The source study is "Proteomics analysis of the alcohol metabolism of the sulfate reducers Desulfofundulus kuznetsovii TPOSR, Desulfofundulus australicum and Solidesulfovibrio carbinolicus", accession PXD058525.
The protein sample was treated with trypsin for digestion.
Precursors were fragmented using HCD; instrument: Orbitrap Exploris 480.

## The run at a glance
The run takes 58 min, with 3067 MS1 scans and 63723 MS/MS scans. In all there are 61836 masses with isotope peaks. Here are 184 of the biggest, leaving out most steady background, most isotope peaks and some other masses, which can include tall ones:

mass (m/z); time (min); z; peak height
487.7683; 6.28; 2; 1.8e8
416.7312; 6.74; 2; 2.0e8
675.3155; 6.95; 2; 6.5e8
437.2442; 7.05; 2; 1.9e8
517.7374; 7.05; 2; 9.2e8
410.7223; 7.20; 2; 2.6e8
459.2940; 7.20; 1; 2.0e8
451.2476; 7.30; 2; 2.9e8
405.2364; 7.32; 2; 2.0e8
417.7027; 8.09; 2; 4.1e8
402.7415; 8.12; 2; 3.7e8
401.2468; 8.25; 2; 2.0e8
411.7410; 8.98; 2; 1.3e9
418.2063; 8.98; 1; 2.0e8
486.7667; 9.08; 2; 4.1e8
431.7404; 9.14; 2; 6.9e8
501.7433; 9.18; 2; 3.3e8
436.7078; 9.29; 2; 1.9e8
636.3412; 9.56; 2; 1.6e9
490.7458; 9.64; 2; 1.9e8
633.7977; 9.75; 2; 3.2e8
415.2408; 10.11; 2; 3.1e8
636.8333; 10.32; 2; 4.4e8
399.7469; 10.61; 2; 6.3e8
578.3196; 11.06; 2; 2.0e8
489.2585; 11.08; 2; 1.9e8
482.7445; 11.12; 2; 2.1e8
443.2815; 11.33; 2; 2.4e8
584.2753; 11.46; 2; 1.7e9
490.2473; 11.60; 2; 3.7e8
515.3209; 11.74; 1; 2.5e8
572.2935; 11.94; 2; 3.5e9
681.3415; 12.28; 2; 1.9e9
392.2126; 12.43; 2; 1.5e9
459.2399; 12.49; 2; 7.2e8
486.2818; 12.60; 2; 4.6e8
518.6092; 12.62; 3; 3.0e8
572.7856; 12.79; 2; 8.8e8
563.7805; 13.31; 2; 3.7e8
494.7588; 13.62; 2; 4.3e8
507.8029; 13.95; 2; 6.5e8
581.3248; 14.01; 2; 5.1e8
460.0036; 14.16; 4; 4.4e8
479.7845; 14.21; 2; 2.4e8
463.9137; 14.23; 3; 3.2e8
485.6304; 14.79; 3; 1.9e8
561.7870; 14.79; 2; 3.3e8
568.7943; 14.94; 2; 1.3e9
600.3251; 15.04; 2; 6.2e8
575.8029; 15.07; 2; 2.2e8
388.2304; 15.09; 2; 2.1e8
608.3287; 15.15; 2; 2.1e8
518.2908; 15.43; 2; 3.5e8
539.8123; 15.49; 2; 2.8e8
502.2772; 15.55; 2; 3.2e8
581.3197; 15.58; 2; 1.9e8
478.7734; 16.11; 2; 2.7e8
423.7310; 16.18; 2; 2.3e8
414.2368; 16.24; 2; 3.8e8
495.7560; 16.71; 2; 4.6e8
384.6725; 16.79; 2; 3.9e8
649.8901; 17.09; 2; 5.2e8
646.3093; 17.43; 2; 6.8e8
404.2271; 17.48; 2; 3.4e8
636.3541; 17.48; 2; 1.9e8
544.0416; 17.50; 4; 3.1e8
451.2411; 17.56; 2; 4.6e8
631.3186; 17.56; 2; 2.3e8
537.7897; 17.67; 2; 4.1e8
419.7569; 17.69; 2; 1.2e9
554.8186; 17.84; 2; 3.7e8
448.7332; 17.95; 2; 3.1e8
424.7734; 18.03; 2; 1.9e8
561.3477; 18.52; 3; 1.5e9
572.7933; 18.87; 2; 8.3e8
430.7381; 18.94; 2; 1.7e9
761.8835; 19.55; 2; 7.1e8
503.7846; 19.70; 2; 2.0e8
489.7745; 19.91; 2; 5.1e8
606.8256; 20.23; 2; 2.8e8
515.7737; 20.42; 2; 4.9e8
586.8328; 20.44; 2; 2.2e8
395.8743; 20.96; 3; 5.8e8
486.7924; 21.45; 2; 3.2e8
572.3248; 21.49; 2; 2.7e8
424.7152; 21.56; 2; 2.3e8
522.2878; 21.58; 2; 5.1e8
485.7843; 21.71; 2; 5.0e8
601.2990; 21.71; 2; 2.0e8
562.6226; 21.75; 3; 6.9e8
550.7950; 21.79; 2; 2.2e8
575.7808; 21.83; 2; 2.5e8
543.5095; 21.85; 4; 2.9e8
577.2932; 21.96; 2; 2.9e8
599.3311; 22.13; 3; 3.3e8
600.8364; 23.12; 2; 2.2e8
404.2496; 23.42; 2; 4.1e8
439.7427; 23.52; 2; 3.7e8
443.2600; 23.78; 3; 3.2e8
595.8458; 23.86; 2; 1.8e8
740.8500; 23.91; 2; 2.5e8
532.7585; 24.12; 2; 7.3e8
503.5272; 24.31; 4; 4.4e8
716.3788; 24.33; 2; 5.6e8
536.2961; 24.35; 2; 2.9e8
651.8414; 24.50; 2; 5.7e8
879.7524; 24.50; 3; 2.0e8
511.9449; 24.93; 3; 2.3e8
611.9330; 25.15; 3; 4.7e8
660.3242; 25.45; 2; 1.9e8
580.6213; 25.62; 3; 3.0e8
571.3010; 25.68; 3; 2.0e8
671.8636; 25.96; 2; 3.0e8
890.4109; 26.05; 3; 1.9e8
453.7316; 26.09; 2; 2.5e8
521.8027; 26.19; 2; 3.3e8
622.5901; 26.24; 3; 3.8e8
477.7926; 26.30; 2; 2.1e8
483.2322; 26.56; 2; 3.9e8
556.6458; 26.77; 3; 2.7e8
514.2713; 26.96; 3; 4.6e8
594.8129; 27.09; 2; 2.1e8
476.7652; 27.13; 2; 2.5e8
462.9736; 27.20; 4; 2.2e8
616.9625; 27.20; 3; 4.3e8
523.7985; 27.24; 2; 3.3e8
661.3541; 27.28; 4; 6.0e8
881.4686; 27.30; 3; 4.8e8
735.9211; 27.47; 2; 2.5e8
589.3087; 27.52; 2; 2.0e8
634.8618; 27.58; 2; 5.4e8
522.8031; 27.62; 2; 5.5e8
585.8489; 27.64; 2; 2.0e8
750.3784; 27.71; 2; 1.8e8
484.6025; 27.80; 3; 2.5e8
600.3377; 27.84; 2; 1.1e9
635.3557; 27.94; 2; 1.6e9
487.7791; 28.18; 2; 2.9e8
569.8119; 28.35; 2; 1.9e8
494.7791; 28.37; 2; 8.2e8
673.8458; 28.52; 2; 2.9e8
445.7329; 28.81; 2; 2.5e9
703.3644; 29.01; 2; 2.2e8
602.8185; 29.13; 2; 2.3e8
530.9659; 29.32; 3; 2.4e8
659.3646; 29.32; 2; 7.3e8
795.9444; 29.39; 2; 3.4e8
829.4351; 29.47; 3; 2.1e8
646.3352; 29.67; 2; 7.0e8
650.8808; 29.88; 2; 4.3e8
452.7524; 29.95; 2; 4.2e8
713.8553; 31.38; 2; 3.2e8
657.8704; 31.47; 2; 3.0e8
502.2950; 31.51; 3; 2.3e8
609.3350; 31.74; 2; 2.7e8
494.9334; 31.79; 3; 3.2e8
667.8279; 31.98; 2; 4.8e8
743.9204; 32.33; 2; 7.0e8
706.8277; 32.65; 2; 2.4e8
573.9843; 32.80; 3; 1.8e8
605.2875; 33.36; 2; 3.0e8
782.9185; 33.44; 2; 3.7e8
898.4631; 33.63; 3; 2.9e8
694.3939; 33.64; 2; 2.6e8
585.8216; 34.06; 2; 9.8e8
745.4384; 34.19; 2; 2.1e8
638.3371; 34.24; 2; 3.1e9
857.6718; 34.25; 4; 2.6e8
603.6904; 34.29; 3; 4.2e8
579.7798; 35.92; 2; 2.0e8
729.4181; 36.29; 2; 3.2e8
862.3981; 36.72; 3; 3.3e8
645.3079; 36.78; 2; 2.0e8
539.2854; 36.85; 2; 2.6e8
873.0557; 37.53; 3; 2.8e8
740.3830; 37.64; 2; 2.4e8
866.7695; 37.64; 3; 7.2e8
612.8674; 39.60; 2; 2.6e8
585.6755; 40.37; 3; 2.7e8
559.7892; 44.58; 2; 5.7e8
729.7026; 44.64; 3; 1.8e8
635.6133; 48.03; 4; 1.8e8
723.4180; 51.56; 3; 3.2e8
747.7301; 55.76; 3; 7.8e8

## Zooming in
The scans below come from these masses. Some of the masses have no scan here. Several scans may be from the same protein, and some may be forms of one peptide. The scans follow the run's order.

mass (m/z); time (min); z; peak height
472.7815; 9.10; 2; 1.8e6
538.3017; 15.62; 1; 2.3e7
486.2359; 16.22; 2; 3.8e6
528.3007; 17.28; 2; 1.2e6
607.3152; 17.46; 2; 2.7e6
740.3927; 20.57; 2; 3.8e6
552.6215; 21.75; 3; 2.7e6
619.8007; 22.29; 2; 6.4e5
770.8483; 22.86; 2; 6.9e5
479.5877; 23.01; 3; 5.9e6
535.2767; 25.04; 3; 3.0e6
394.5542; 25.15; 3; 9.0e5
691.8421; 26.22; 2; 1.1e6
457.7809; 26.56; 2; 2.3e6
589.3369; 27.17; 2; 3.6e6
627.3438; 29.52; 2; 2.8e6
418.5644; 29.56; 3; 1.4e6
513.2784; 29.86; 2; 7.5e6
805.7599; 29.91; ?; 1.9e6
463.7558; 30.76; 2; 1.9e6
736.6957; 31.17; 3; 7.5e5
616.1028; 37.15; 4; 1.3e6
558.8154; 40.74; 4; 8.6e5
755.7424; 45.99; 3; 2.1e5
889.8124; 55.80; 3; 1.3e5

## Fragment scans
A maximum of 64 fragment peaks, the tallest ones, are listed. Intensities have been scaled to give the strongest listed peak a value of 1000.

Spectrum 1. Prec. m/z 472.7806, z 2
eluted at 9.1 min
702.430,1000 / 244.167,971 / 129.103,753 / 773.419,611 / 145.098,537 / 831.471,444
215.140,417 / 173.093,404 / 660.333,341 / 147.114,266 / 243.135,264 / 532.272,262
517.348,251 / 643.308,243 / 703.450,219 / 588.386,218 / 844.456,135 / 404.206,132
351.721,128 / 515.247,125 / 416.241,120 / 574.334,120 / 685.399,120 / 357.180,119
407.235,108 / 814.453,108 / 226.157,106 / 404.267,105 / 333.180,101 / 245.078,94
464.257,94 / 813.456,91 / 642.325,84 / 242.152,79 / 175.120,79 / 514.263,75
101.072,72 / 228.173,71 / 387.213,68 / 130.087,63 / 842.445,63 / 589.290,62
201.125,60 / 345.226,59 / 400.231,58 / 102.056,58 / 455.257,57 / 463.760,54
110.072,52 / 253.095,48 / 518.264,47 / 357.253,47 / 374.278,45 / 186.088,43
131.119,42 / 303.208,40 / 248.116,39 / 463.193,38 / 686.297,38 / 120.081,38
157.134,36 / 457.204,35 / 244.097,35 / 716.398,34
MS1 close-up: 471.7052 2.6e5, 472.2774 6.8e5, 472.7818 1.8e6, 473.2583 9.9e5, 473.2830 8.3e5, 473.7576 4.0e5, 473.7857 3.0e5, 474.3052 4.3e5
Annotation: y1 +K at 147.114, y3 +TR at 404.267, y4 +I at 517.348, y5 +A at 588.386, y6 +N at 702.430, y6^2 at 351.721, y7 +E at 831.471, y7^2 at 416.241, b2 +IE at 243.135, b3 +N at 357.180, y1-18 at 129.103, y1-17 at 130.087, y6-17 at 685.399, y7-18 at 813.456, y7-17 at 814.453, y7-18^2 at 407.235, a2 at 215.140, E immonium at 102.056
Best candidate: IENAITRK
Certainty: 99%
Other possibilities: none found
Likely also present: TALQQAGEK/2 at m/z 473.26, with b2 at 173.093, y3 at 333.180, y6 at 660.333, y7 at 773.419, y8 at 844.456

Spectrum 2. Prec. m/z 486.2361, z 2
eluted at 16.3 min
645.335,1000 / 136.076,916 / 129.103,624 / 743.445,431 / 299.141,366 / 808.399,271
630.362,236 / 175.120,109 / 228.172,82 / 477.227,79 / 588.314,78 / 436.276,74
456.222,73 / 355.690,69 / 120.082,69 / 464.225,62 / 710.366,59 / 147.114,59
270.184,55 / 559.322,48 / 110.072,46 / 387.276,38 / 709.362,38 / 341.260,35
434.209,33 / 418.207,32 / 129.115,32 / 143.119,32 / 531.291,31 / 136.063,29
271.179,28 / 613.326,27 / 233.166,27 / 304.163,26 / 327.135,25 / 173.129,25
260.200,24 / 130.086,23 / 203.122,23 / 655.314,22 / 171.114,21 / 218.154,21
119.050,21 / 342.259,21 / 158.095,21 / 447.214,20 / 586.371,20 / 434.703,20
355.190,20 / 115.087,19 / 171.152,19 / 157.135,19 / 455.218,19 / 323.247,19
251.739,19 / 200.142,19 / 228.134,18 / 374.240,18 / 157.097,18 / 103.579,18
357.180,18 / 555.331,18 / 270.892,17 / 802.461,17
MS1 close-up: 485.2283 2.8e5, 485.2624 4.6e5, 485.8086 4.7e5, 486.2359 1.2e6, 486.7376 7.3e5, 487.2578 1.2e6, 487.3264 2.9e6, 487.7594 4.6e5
Annotation: y1 +R at 175.120, y2 +E at 304.163, y3 +N at 418.207, y4 +L at 531.291, y5 +G at 588.314, y6 +G at 645.335, y7 +Y at 808.399, b2 +YY at 327.135, y1-17 at 158.095, a2 at 299.141, prec-18^2 at 477.227, int(GL-28) at 143.119, int(GL) at 171.114, int(LN-28) at 200.142, int(LN) at 228.134, int(LNE) at 357.180, R immonium at 129.115, Y immonium at 136.076
Best candidate: YYGGLNER
Certainty: 99%
Other possibilities: none found
Likely also present: VKIAGDIVR/2 at m/z 485.81, with b2 at 228.172, y3 at 387.276, y5 at 559.322, y6 at 630.362, y7 at 743.445

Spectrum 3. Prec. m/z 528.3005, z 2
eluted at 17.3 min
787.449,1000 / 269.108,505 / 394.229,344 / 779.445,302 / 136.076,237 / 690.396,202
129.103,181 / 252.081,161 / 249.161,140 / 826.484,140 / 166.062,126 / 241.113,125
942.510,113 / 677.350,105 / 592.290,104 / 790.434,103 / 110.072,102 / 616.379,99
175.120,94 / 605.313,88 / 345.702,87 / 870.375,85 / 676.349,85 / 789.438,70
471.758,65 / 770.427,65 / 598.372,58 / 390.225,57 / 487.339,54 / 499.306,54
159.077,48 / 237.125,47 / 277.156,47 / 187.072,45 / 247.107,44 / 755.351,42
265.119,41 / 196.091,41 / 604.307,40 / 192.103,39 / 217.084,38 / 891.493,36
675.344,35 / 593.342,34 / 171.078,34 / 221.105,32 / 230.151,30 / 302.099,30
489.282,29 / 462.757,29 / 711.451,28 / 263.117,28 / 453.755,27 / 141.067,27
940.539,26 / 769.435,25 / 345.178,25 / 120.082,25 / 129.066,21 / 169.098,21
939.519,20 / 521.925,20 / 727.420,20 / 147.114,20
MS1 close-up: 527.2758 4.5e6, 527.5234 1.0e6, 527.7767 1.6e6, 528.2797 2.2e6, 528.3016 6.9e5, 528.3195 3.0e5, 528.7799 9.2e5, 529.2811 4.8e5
Annotation: y1 +R at 175.120, y4 +ALK at 487.339, y5 +E at 616.379, y6 +Y at 779.445, y6^2 at 390.225, y7 +Y at 942.510, y7^2 at 471.758, b2 +IY at 277.156, y5-18 at 598.372, y7-18^2 at 462.757, a2 at 249.161, Y immonium at 136.076
Best candidate: IYYEALKR
Certainty: 98%
Other possibilities: none found

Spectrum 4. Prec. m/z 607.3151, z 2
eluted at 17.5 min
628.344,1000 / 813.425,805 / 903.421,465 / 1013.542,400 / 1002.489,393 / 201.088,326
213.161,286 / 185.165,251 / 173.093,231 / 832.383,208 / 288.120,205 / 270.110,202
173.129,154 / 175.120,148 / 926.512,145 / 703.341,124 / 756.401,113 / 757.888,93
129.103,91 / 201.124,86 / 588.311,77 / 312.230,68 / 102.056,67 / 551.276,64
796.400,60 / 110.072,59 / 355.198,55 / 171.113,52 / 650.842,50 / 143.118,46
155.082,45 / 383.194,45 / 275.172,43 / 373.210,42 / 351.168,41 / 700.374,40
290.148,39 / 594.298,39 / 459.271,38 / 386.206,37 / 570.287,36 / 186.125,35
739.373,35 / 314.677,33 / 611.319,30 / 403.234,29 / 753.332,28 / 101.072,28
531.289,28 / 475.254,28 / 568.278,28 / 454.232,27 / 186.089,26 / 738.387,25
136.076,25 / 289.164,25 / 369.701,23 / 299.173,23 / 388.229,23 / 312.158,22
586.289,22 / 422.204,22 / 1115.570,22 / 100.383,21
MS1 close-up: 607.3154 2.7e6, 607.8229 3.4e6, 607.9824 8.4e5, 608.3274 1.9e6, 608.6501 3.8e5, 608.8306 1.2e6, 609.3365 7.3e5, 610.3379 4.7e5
Annotation: y1 +R at 175.120, y2 +D at 290.148, y3 +L at 403.234, y4 +Q at 531.289, y5 +P at 628.344, y5^2 at 314.677, y6 +Q at 756.401, y7 +G at 813.425, y8 +L at 926.512, y9 +S at 1013.542, b2 +AE at 201.088, b3 +S at 288.120, b6 +LGQ at 586.289, y3-17 at 386.206, y5-17 at 611.319, y6-18 at 738.387, y6-17 at 739.373, y6-18^2 at 369.701, y7-17 at 796.400, b3-18 at 270.110, b4-18 at 383.194, b6-18 at 568.278, a2 at 173.093, int(LG-28) at 143.118, int(LG) at 171.113, int(SL-28) at 173.129, int(GQ) at 186.089, int(SL) at 201.124, int(LGQ) at 299.173, int(PQLD) at 454.232, Q immonium at 101.072, E immonium at 102.056
Best candidate: AESLGQPQLDR
Certainty: 99%
Other possibilities: none found

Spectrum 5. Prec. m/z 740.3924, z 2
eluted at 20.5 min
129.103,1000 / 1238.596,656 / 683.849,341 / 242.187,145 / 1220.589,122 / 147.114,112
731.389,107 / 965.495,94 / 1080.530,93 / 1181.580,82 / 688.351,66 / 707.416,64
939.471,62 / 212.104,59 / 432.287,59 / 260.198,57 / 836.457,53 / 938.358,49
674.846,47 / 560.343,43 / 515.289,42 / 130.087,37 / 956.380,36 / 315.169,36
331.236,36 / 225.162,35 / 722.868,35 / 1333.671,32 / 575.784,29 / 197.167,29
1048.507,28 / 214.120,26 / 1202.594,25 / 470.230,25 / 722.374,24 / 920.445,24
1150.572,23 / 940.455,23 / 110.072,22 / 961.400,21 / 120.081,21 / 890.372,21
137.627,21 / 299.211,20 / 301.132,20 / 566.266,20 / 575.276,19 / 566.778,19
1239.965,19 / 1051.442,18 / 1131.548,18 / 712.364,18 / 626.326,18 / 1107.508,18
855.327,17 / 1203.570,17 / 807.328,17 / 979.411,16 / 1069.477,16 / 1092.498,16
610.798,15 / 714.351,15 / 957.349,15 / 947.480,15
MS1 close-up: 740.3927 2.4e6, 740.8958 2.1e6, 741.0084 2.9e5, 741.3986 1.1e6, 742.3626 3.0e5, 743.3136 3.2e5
Annotation: y1 +K at 147.114, y2 +L at 260.198, y3 +A at 331.236, y4 +T at 432.287, y5 +Q at 560.343, y6 +F at 707.416, y7 +E at 836.457, y8 +E at 965.495, y9 +D at 1080.530, y10 +T at 1181.580, y11 +G at 1238.596, y12^2 +K at 683.849, b2 +LK at 242.187, b3 +G at 299.211, b5 +TD at 515.289, b8 +EEF at 920.445, b9 +Q at 1048.507, b10^2 +T at 575.276, b11 +A at 1220.589, b11^2 at 610.798, b12 +L at 1333.671, y1-18 at 129.103, y1-17 at 130.087, y8-18 at 947.480, y12-18^2 at 674.846, b2-17 at 225.162, b6-18 at 626.326, b10-18 at 1131.548, b10-18^2 at 566.266, b11-18 at 1202.594, b11-17 at 1203.570, prec-18^2 at 731.389, F immonium at 120.081
Best candidate: LKGTDEEFQTALK
Certainty: 99%
Other possibilities: none found

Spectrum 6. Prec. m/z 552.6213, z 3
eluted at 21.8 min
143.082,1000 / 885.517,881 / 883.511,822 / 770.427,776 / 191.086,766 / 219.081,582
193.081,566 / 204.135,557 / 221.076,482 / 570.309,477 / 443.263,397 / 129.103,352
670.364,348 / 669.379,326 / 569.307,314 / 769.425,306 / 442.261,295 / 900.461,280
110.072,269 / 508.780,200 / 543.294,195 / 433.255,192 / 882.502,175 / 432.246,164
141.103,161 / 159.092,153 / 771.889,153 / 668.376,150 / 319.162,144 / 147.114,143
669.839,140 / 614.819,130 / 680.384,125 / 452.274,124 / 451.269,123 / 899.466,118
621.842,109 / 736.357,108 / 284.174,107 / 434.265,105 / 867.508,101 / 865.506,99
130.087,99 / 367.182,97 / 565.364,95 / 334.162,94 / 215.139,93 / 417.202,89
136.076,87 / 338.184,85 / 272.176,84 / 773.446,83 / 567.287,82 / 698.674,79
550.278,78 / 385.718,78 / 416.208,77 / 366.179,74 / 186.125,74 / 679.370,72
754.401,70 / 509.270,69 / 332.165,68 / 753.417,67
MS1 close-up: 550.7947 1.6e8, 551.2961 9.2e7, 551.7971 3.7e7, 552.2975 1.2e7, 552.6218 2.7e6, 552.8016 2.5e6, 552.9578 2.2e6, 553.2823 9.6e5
Annotation: y1 +K at 147.114, y2 +H at 284.174, y4 +HE at 550.278, y5 +W at 736.357, y9^2 at 614.819, y11^2 +WQ at 771.889, y1-18 at 129.103, y1-17 at 130.087, y10-18^2 at 669.839, a2 at 272.176, H immonium at 110.072, W immonium at 159.092
Best candidate: IWQHELLWHEHK
Certainty: 90%
Other possibilities: none found

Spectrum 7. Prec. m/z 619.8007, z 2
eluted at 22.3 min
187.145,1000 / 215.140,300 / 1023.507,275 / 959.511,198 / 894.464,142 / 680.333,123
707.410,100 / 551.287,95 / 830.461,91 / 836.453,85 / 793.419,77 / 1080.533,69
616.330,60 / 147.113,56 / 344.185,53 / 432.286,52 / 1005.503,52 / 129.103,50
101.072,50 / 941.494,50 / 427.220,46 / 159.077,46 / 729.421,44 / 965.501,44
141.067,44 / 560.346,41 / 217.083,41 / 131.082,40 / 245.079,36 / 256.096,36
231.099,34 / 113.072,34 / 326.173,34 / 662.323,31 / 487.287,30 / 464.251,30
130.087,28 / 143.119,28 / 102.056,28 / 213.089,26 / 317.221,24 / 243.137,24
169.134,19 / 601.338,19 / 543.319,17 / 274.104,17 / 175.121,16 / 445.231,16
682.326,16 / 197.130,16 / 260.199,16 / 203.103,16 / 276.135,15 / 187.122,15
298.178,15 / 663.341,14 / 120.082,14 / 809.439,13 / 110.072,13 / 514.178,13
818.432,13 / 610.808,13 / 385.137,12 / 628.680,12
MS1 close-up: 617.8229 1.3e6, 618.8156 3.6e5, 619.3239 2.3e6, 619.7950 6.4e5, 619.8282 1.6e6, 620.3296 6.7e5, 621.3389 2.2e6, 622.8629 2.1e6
Compared with scan 5, the neutral mass is about 241.18 Da lighter. Recurring here: scan 5's y1, y2, y4, y5, y6, y7, y8 and y9. Moved by the same mass: that scan's b5 to 274.104 (b3 here).
Annotation: y1 +K at 147.113, y2 +L at 260.199, y4 +TA at 432.286, y5 +Q at 560.346, y6 +F at 707.410, y7 +E at 836.453, y8 +E at 965.501, y9 +D at 1080.533, b2 +GT at 159.077, b3 +D at 274.104, y1-18 at 129.103, y1-17 at 130.087, y5-17 at 543.319, y7-18 at 818.432, b2-18 at 141.067, b3-18 at 256.096, b4-18 at 385.137, b5-18 at 514.178, a2 at 131.082, prec-18^2 at 610.808, Q immonium at 101.072, E immonium at 102.056, F immonium at 120.082
Best candidate: GTDEEFQTALK
Certainty: 99%
Other possibilities: none found
Likely also present: TIETIESM(ox)GLK/2 at m/z 619.32, with b2 at 215.140, y3 at 317.221, b3 at 344.185, b4 at 445.231, y5 at 551.287, y6 at 680.333, y7 at 793.419, y8 at 894.464, y9 at 1023.507

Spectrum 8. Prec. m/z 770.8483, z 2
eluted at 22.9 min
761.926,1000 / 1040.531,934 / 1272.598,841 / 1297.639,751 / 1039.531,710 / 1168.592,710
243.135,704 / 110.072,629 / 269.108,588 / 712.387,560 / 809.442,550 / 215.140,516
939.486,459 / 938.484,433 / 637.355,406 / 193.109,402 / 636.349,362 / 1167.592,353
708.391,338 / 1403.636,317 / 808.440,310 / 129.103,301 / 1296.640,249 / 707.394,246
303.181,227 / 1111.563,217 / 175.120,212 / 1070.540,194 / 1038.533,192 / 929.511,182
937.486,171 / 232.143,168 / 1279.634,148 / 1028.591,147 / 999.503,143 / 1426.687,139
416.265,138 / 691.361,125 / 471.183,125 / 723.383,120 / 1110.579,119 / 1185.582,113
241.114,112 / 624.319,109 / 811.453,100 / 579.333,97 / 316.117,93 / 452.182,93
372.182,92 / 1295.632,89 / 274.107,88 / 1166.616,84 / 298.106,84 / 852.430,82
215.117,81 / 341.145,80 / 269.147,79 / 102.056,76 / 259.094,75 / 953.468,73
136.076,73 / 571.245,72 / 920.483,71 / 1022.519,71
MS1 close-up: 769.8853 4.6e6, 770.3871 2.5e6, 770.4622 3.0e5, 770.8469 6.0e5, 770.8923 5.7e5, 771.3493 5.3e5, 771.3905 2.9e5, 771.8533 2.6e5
Annotation: y1 +R at 175.120, y2 +G at 232.143, y5 +TYQ at 624.319, y6 +V at 723.383, y7 +E at 852.430, y8 +F at 999.503, y9 +A at 1070.540, y10 +D at 1185.582, y11 +S at 1272.598, y12 +M at 1403.636, b2 +HM at 269.108, y2-17 at 215.117, a2 at 241.114, int(SDA) at 274.107, E immonium at 102.056, H immonium at 110.072, Y immonium at 136.076
Best candidate: HMSDAFEVTYQGR
Certainty: 99%
Other possibilities: none found
Likely also present: IEEGATETAGYLAGR/2 at m/z 769.38, with b2 at 243.135, y3 at 303.181, b3 at 372.182, y4 at 416.265, y5 at 579.333, y6 at 636.349, y7 at 707.394, y8 at 808.440, y9 at 937.486, y10 at 1038.533, y13 at 1295.632

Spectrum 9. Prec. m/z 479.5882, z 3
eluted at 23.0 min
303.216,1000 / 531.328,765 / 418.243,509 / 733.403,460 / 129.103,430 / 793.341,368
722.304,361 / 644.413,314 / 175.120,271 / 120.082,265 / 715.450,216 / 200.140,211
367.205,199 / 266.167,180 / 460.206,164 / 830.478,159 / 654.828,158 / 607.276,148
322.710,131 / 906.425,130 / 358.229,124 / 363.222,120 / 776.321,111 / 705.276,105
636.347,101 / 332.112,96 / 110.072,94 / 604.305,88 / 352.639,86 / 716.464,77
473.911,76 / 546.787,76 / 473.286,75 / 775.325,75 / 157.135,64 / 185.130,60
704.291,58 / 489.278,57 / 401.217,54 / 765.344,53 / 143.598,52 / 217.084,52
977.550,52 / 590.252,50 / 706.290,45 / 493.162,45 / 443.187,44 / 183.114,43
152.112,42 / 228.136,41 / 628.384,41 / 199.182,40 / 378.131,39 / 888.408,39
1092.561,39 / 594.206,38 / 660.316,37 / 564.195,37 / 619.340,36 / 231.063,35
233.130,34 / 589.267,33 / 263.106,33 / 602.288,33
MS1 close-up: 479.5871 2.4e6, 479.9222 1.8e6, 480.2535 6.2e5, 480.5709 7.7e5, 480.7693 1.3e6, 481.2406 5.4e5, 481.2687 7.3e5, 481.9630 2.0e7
Annotation: y1 +R at 175.120, y2 +K at 303.216, y2^2 at 152.112, y3 +D at 418.243, y4 +I at 531.328, y4^2 at 266.167, y5 +L at 644.413, y5^2 at 322.710, y6 +A at 715.450, y6^2 at 358.229, y7 +D at 830.478, y8 +F at 977.550, y8^2 at 489.278, y9^2 +D at 546.787, y10^2 +D at 604.305, y11^2 +T at 654.828, b4 at 460.206, b5 +F at 607.276, b6 +D at 722.304, b7 +A at 793.341, b8 +L at 906.425, y2-17^2 at 143.598, y3-17 at 401.217, b5-18 at 589.267, b5-17 at 590.252, b6-18 at 704.291, b6-17 at 705.276, b7-18 at 775.325, b7-17 at 776.321, b8-18 at 888.408, a7 at 765.344, prec-17^3 at 473.911, int(AL-28) at 157.135, int(AL) at 185.130, int(TD) at 217.084, int(DD) at 231.063, int(DF) at 263.106, int(TDD) at 332.112, int(DDF) at 378.131, int(DDFD) at 493.162, F immonium at 120.082
Best candidate: KTDDFDALIDKR
Certainty: 99%
Other possibilities: none found

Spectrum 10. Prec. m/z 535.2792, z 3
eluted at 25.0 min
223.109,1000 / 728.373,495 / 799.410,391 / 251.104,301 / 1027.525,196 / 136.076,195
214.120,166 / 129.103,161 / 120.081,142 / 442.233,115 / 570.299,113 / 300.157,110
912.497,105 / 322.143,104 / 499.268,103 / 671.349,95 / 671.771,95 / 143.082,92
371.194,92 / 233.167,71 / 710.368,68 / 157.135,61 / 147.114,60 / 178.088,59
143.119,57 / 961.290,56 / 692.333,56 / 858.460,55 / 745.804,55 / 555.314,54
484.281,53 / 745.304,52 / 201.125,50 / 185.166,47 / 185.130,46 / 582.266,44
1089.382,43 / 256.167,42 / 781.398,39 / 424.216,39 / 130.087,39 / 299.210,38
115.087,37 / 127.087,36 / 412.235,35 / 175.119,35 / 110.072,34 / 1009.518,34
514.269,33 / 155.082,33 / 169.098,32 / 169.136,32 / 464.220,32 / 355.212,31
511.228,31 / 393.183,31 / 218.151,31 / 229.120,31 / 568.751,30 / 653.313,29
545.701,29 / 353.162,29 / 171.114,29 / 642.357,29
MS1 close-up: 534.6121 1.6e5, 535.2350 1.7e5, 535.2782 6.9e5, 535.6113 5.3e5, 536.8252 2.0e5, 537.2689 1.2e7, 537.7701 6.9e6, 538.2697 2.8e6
Annotation: y1 +K at 147.114, y2 +A at 218.151, y3 +H at 355.212, y4 +G at 412.235, y5 +S at 499.268, y6 +A at 570.299, y7 +T at 671.349, y8 +G at 728.373, y9 +A at 799.410, y10 +L at 912.497, y11 +D at 1027.525, y11^2 at 514.269, b2 +SY at 251.104, b3 +A at 322.143, b4 +A at 393.183, b5 +A at 464.220, b7 +LD at 692.333, y1-18 at 129.103, y1-17 at 130.087, y2-17 at 201.125, y8-18 at 710.368, y9-18 at 781.398, y11-18 at 1009.518, a2 at 223.109, int(AA-28) at 115.087, int(AA) at 143.082, int(AL-28) at 157.135, int(AL) at 185.130, int(AAA) at 214.120, int(LD) at 229.120, int(AAL) at 256.167, int(ALD) at 300.157, int(ASGH) at 353.162, int(AALD) at 371.194, H immonium at 110.072, Y immonium at 136.076
Best candidate: SYAAALDLAGTASGHAK
Certainty: 99%
Other possibilities: none found

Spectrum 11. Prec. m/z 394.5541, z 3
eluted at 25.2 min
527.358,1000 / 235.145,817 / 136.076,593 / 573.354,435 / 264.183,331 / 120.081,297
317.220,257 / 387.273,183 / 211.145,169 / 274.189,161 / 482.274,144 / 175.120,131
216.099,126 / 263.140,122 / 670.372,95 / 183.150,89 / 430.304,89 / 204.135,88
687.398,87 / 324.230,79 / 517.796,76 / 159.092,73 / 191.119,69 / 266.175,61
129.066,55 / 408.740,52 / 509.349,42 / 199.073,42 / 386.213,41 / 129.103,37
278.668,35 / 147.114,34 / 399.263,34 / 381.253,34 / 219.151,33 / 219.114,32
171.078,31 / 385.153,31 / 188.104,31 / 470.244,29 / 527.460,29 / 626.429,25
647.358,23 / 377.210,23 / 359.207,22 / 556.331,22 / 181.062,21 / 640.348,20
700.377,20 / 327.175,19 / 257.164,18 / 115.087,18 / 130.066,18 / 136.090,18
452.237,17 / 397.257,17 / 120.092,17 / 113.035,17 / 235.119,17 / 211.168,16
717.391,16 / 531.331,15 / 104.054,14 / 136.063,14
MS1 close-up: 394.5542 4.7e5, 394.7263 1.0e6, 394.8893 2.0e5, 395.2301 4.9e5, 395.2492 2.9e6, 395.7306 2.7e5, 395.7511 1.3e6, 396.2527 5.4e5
Annotation: y1 +R at 175.120, y4 +SIR at 531.331, y4^2 at 266.175, y6 +AD at 717.391, y6^2 at 359.207, y7^2 +V at 408.740, y8^2 +F at 482.274, y9^2 +A at 517.796, b2 +FA at 219.114, y4-18^2 at 257.164, y6-17 at 700.377, a2 at 191.119, F immonium at 120.081
Best candidate: FAFVADSIRR
Certainty: 90%
Other possibilities: none found
Likely also present: YVPLLGK/2 at m/z 395.25, with y1 at 147.114, y2 at 204.135, b2 at 263.140, y3 at 317.220, y4 at 430.304, y5 at 527.358, y6 at 626.429

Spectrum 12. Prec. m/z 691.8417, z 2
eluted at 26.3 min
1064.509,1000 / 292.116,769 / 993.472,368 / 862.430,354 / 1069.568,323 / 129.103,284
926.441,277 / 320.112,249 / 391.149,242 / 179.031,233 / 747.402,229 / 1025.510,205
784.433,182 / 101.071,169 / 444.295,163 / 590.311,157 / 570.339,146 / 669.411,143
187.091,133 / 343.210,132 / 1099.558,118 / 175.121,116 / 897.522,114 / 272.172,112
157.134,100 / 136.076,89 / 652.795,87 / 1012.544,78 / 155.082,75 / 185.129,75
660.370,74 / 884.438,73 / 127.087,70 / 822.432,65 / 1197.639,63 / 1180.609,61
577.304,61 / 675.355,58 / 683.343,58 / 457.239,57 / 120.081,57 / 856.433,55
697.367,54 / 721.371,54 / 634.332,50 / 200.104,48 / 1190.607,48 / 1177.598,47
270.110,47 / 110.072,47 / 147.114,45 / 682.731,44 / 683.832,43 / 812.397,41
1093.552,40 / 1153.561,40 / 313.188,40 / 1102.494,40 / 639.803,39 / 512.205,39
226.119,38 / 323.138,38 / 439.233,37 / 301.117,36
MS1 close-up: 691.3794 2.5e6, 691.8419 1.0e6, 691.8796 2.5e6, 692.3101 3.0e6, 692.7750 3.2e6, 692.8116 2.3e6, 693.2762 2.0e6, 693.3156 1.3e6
Annotation: y1 +R at 175.121, y5 at 697.367, y6 +D at 812.397, y7 +N at 926.441, y8 +V at 1025.510, y9^2 +K at 577.304, y10^2 +N at 634.332, b4 at 457.239, b4-18 at 439.233, F immonium at 120.081
Best candidate: DNKVNDEVFFR
Certainty: 90%
Other possibilities: none found
Likely also present: LAQGDLDVNIAPR/2 at m/z 691.38, with b2 at 185.129, y2 at 272.172, b3 at 313.188, y3 at 343.210, y5 at 570.339, y6 at 669.411, y7 at 784.433, y8 at 897.522, y9 at 1012.544, y10 at 1069.568

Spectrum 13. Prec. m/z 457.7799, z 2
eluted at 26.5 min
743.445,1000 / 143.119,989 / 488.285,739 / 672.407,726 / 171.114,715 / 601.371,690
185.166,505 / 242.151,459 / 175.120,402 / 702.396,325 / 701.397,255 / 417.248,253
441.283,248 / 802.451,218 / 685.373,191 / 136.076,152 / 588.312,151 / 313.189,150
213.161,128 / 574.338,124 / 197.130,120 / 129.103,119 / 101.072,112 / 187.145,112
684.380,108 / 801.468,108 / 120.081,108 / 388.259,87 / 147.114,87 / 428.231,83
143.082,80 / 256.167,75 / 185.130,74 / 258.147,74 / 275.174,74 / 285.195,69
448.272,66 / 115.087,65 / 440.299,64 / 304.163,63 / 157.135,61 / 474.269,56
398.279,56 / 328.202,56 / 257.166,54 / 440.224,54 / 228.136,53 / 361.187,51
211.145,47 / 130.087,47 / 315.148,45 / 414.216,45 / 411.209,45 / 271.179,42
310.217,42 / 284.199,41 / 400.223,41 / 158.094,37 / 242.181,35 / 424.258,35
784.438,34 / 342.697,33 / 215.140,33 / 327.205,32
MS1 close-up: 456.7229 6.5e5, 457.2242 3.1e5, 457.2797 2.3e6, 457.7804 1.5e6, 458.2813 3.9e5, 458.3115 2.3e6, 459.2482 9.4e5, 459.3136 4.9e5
Annotation: y1 +K at 147.114, y2 +Q at 275.174, y3 +L at 388.259, y4 +W at 574.338, y5 +Q at 702.396, y6 +V at 801.468, b2 +LV at 213.161, y1-18 at 129.103, y1-17 at 130.087, y2-17 at 258.147, y5-17 at 685.373, y6-17 at 784.438, a2 at 185.166, Q immonium at 101.072
Best candidate: LVQWLQK
Certainty: 95%
Other possibilities: none found
Likely also present: GLAALAIER/2 at m/z 457.28, with b2 at 171.114, y1 at 175.120, b3 at 242.151, y2 at 304.163, b4 at 313.189, y3 at 417.248, y4 at 488.285, y5 at 601.371, y6 at 672.407, y7 at 743.445

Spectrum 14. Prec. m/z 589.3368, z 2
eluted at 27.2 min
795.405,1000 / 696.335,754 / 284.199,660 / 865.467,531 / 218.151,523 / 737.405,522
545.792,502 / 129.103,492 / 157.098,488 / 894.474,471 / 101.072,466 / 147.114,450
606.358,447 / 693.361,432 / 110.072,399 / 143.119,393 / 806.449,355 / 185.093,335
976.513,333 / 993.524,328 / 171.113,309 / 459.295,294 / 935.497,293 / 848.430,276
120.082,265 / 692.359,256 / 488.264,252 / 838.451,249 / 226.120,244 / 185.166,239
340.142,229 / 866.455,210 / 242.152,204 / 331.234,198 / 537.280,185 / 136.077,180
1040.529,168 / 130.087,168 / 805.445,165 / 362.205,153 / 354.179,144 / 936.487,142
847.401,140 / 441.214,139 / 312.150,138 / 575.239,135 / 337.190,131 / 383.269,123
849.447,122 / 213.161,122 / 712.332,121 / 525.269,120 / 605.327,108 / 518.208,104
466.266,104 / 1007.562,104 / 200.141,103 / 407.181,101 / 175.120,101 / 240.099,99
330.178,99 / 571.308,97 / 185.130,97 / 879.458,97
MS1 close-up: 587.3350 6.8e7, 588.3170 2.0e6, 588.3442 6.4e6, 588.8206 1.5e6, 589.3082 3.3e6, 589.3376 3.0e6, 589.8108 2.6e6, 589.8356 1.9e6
Annotation: y1 +K at 147.114, y4 +GTG at 362.205, y5 +Y at 525.269, y7 +GN at 696.335, y8 +V at 795.405, y9 +V at 894.474, y10 +L at 1007.562, b2 +GL at 171.113, b3 +L at 284.199, b4 +V at 383.269, y1-18 at 129.103, y1-17 at 130.087, a2 at 143.119, Y immonium at 136.077
Best candidate: GLLVVGNYGTGK
Certainty: 99%
Other possibilities: none found
Likely also present: SPQQMFGALAK/2 at m/z 589.31, with b2 at 185.093, y2 at 218.151, y3 at 331.234, b4 at 441.214, y5 at 459.295, y7 at 737.405, y8 at 865.467, y9 at 993.524

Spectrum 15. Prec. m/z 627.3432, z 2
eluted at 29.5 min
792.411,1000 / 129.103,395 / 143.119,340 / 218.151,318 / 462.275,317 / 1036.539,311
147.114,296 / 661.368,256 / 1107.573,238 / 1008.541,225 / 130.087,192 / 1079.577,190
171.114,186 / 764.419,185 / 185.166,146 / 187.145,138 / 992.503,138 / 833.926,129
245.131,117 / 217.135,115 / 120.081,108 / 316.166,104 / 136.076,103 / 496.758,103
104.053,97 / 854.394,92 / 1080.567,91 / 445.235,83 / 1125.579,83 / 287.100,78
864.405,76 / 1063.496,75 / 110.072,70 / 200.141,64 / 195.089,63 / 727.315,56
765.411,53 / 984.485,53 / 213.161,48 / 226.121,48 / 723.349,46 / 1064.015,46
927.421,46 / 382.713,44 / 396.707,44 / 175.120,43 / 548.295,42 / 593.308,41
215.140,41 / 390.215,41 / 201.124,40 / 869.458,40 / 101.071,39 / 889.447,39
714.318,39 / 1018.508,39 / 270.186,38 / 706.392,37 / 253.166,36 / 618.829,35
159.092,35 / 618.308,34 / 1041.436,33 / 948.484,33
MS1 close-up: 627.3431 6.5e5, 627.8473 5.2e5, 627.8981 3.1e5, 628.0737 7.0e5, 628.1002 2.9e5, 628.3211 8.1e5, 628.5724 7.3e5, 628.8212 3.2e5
Annotation: y1 +K at 147.114, y2 +A at 218.151, y4 +PF at 462.275, y5 +M at 593.308, y6 +L at 706.392, y7 +Y at 869.458, y8 +D at 984.485, b5 at 661.368, b6 +M at 792.411, b6^2 at 396.707, b7 +P at 889.447, b7^2 at 445.235, b8 +F at 1036.539, b9 +A at 1107.573, y1-18 at 129.103, y1-17 at 130.087, y2-18 at 200.141, y2-17 at 201.124, b2-17 at 253.166, b8-18 at 1018.508, a6 at 764.419, a8 at 1008.541, a9 at 1079.577, prec-17^2 at 618.829, int(LM-28) at 217.135, int(LM) at 245.131, int(PFA) at 316.166, M immonium at 104.053, F immonium at 120.081, Y immonium at 136.076
Best candidate: IRDYLMPFAK
Certainty: 99%
Other possibilities: none found

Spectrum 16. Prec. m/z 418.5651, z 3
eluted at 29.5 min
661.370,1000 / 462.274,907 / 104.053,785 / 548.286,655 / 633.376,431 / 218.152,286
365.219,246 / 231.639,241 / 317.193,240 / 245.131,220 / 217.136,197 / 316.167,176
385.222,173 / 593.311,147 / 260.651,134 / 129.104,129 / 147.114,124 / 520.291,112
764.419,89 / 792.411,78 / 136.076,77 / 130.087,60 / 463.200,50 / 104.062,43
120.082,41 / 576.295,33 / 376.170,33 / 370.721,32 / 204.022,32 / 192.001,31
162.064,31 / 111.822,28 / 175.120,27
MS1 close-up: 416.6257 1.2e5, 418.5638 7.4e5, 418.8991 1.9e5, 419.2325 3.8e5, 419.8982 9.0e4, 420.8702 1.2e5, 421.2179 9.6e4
The same neutral mass as scan 15, in a different charge state and at about the same time. The peaks in common include scan 15's b5, b6, y1, y2, y4 and y5.
Annotation: y1 +K at 147.114, y2 +A at 218.152, y3 +F at 365.219, y4 +P at 462.274, y4^2 at 231.639, y5 +M at 593.311, b3 +IRD at 385.222, b4 +Y at 548.286, b5 +L at 661.370, b6 +M at 792.411, y1-18 at 129.104, y1-17 at 130.087, y5-17 at 576.295, a4 at 520.291, a5 at 633.376, a6 at 764.419, int(LM) at 245.131, int(PFA) at 316.167, int(MPF) at 376.170, M immonium at 104.053, F immonium at 120.082, Y immonium at 136.076
Best candidate: IRDYLMPFAK
Certainty: 99%
Other possibilities: none found

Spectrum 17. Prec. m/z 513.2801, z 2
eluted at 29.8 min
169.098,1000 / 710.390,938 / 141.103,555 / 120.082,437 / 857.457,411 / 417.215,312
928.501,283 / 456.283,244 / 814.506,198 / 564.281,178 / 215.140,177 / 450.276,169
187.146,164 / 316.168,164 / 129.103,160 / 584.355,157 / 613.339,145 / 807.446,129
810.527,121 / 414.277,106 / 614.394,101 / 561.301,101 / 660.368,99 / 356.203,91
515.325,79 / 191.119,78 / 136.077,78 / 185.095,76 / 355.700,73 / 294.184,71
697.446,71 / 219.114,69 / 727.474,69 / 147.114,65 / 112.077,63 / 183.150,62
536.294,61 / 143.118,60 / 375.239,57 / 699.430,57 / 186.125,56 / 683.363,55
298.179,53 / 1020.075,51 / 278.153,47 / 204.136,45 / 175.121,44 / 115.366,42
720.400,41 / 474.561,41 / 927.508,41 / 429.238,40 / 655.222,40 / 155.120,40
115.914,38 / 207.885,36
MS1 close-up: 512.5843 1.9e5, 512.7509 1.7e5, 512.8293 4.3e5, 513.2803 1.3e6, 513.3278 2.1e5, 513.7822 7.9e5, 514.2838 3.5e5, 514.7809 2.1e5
Relative to scan 11, this peptide measures about 156.09 Da lighter. The peaks in common include that scan's b2 and y1. Shifted by that mass: that scan's y4 to 375.239 (y3 here), y6 to 561.301 (y5 here).
Annotation: y1 +R at 175.121, y3 +SI at 375.239, y5 +AD at 561.301, y6 +V at 660.368, y7 +F at 807.446, b2 +FA at 219.114, b5 +FVA at 536.294, a2 at 191.119, F immonium at 120.082
Best candidate: FAFVADSIR
Certainty: 85%
Other possibilities: none found

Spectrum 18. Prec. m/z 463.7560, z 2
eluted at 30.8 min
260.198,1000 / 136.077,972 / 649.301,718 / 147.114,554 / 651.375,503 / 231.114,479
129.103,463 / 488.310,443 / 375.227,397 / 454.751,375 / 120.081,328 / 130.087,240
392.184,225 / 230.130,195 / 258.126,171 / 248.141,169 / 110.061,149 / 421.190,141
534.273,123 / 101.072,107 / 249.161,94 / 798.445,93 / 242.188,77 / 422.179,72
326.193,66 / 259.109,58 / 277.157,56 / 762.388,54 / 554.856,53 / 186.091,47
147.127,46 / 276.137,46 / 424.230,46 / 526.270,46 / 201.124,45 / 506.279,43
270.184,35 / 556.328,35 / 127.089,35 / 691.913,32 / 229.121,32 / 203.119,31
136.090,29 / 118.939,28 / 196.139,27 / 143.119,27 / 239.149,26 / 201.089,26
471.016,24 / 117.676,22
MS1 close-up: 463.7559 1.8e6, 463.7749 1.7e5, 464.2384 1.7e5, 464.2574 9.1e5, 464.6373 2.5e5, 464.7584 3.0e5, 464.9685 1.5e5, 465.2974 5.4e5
Annotation: y1 +K at 147.114, y2 +L at 260.198, y3 +D at 375.227, y4 +L at 488.310, y5 +Y at 651.375, y5^2 at 326.193, y6 +F at 798.445, b2 +QF at 276.137, y1-18 at 129.103, y1-17 at 130.087, y2-18 at 242.188, b2-18 at 258.126, b2-17 at 259.109, b3-18 at 421.190, b4-18 at 534.273, b5-18 at 649.301, b6-18 at 762.388, a1 at 101.072, a2 at 248.141, prec-18^2 at 454.751, int(LD-28) at 201.124, int(LD) at 229.121, int(YL-28) at 249.161, int(YL) at 277.157, int(YLD) at 392.184, F immonium at 120.081, Y immonium at 136.077
Best candidate: QFYLDLK
Certainty: 99%
Other possibilities: none found

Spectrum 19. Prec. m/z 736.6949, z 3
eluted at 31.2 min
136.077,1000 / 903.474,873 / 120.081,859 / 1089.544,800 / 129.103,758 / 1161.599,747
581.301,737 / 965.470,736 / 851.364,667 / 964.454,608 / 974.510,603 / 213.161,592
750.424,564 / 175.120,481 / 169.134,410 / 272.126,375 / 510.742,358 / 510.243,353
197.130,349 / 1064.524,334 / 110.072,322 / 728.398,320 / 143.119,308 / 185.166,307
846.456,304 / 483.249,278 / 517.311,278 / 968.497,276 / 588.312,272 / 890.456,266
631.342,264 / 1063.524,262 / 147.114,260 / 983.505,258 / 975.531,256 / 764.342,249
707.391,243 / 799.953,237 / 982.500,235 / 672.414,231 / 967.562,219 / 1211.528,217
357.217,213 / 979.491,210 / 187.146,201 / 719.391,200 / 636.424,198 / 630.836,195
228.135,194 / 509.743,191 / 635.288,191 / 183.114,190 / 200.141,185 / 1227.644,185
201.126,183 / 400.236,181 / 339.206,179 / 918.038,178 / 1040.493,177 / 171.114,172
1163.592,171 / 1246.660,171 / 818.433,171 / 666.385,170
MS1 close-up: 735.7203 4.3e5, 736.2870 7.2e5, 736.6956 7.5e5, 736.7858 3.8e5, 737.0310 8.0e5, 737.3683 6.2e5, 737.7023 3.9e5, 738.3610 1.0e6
Annotation: y1 +R at 175.120, y5 at 635.288, y6 +E at 764.342, y7 +S at 851.364, y8 +I at 964.454, y9 +V at 1063.524, b10 at 982.500, b10-17 at 965.470, b10-17^2 at 483.249, H immonium at 110.072, Y immonium at 136.077, b10+i at 983.505, y9+i at 1064.524
Best candidate: SSAAHTLVNTYVISEEMAER
Certainty: 90%
Other possibilities: none found

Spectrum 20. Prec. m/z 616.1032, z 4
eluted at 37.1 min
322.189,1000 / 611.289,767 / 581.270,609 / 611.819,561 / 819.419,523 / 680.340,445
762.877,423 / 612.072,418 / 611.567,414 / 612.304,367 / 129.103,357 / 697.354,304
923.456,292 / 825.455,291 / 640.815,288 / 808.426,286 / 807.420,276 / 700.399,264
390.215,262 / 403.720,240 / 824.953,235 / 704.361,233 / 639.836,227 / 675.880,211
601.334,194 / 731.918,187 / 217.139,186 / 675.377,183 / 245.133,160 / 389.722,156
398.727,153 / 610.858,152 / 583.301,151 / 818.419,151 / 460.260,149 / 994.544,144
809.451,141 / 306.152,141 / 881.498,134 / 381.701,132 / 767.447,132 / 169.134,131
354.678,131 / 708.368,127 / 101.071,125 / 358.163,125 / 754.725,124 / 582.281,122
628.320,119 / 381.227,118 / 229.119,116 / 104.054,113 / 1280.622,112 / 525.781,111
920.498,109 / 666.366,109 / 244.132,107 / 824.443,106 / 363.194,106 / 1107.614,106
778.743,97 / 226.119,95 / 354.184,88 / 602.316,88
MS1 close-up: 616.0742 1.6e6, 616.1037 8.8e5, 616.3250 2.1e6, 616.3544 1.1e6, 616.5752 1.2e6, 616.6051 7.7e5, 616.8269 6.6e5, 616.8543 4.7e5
Annotation: y3 +PHK at 381.227, y9 at 994.544, y10 +L at 1107.614, y11^2 +L at 610.858, y12^2 +E at 675.377, y13^2 +L at 731.918, y14^2 +A at 767.447, y15^2 +D at 824.953, y16^2 +L at 881.498, b6 at 601.334, b7 +V at 700.399, y1-18 at 129.103, y12-18^2 at 666.366, b8-17^2 at 398.727, Q immonium at 101.071, y12^2+i at 675.880, y15^2+i at 825.455
Best candidate: TKQATAVLDALELLDGEKIAPHK
Certainty: 90%
Other possibilities: none found
Likely also present: QAGTRNPVIMLDEIDKVGSDFR/4 at m/z 616.07, with y2 at 322.189, y5 at 581.270, b6 at 628.320, y6 at 680.340, b8 at 824.443, y11 at 1280.622

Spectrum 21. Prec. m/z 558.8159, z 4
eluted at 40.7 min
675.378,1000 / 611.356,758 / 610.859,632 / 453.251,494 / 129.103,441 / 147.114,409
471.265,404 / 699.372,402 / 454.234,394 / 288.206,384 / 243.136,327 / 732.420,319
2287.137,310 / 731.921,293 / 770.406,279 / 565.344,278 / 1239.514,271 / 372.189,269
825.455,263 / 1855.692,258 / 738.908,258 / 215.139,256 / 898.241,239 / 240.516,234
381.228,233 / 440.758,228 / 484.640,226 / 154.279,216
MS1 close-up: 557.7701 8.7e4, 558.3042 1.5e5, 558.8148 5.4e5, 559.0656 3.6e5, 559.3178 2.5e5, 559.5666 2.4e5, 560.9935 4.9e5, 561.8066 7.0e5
Relative to scan 20, the neutral mass is about 229.15 Da lighter. The peaks in common include that scan's y3, y11^2, y12^2 and y13^2. Shifted by that mass: scan 20's b6 to 372.189 (b4 here).
Annotation: y1 +K at 147.114, y3 +PH at 381.228, y5 +IA at 565.344, y11^2 at 610.859, y12^2 +E at 675.378, y13^2 +L at 731.921, b4 at 372.189, b5 +V at 471.265, b7 +LD at 699.372, b8 +A at 770.406, y1-18 at 129.103, b5-18 at 453.251, b5-17 at 454.234, b16-18^2 at 825.455, int(LE-28) at 215.139, int(LE) at 243.136, y11^2+i at 611.356, y13^2+i at 732.420
Best candidate: QATAVLDALELLDGEKIAPHK
Certainty: 90%
Other possibilities: none found

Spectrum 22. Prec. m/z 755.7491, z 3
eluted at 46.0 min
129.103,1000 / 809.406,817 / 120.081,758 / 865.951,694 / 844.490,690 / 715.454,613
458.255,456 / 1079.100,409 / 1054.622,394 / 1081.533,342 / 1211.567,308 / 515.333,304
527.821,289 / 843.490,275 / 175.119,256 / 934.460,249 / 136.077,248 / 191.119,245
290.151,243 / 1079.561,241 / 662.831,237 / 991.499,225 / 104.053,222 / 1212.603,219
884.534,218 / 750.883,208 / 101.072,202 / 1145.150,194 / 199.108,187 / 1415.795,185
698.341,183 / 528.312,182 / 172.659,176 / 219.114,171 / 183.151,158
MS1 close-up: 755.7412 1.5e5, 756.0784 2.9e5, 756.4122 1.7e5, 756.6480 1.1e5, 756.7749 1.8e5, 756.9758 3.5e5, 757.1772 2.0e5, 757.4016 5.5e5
Annotation: y1 +R at 175.119, y4 +VQL at 515.333, y6 +TV at 715.454, y7 +E at 844.490, y9 +PI at 1054.622, y9^2 at 527.821, b10 at 1211.567, Q immonium at 101.072, M immonium at 104.053, F immonium at 120.081, Y immonium at 136.077
Best candidate: MKYGDLIQFDPIETVVQLR
Certainty: 90%
Other possibilities: none found

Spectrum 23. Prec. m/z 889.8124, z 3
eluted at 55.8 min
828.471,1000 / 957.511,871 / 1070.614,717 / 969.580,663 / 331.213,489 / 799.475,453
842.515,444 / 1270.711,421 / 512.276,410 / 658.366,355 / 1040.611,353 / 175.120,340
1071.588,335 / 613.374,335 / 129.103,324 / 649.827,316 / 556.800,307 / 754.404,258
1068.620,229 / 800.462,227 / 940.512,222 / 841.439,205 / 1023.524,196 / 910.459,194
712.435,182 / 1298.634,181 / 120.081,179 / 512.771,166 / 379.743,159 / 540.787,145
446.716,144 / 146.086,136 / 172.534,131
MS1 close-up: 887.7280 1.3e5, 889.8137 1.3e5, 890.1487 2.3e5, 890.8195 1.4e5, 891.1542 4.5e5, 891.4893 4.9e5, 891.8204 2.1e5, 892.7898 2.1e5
Annotation: y1 +R at 175.120, y3 +GV at 331.213, y6 +NNV at 658.366, y8 +GL at 828.471, y9 +E at 957.511, y10 +L at 1070.614, y12 +SL at 1270.711, b7 at 754.404, b8 +S at 841.439, b11^2 +SLA at 556.800, b13 +AD at 1298.634, b13^2 at 649.827, b9-18 at 910.459, b10-18 at 1023.524, b10-18^2 at 512.276
Best candidate: SHLMSVVSSLAADVSLLEGLNNVGVR
Certainty: 90%
Other possibilities: none found
Likely also present: MLKDVLSPALIQSMVAGLSVPDLIR/3 at m/z 889.51, with y5 at 613.374, y6 at 712.435, y7 at 799.475, y9 at 969.580, y10 at 1040.611, b10 at 1068.620

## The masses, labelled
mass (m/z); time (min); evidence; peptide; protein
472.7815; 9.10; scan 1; IENAITRK; ATPase (A0A4P6HI36)
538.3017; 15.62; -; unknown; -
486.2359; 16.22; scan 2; YYGGLNER; ATPase (A0A4P6HI36)
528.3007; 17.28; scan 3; IYYEALKR; ATPase (A0A4P6HI36)
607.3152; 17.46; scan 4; AESLGQPQLDR; ATPase (A0A4P6HI36)
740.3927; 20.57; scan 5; LKGTDEEFQTALK; ATPase (A0A4P6HI36)
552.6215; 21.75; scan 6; IWQHELLWHEHK; ATPase (A0A4P6HI36)
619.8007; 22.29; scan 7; GTDEEFQTALK; ATPase (A0A4P6HI36)
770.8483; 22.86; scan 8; HMSDAFEVTYQGR; ATPase (A0A4P6HI36)
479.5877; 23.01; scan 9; KTDDFDALIDKR; ATPase (A0A4P6HI36)
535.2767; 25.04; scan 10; SYAAALDLAGTASGHAK; ATPase (A0A4P6HI36)
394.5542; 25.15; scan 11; FAFVADSIRR; ATPase (A0A4P6HI36)
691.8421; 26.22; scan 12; DNKVNDEVFFR; ATPase (A0A4P6HI36)
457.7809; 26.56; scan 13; LVQWLQK; ATPase (A0A4P6HI36)
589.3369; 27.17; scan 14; GLLVVGNYGTGK; ATPase (A0A4P6HI36)
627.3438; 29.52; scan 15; IRDYLMPFAK; ATPase (A0A4P6HI36)
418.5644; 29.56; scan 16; IRDYLMPFAK; ATPase (A0A4P6HI36)
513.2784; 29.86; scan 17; FAFVADSIR; ATPase (A0A4P6HI36)
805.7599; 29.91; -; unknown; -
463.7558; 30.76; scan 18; QFYLDLK; ATPase (A0A4P6HI36)
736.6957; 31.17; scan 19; SSAAHTLVNTYVISEEMAER; ATPase (A0A4P6HI36)
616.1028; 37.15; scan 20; TKQATAVLDALELLDGEKIAPHK; ATPase (A0A4P6HI36)
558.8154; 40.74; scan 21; QATAVLDALELLDGEKIAPHK; ATPase (A0A4P6HI36)
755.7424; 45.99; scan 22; MKYGDLIQFDPIETVVQLR; ATPase (A0A4P6HI36)
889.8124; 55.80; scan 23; SHLMSVVSSLAADVSLLEGLNNVGVR; ATPase (A0A4P6HI36)

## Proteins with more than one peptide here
- Scans 1, 2, 3, 4, 5, 6, 7, 8, 9, 10, 11, 12, 13, 14, 15, 16, 17, 18, 19, 20, 21, 22 and 23: 22 peptides of ATPase (C3Y92_05965, A0A4P6HI36, Solidesulfovibrio carbinolicus). These scans cover residues 1-19, 24-43, 62-99, 227-236, 270-287, 375-382, 467-504, 519-530, 569-609, 623-642 and 721-743 of its 1243 residues.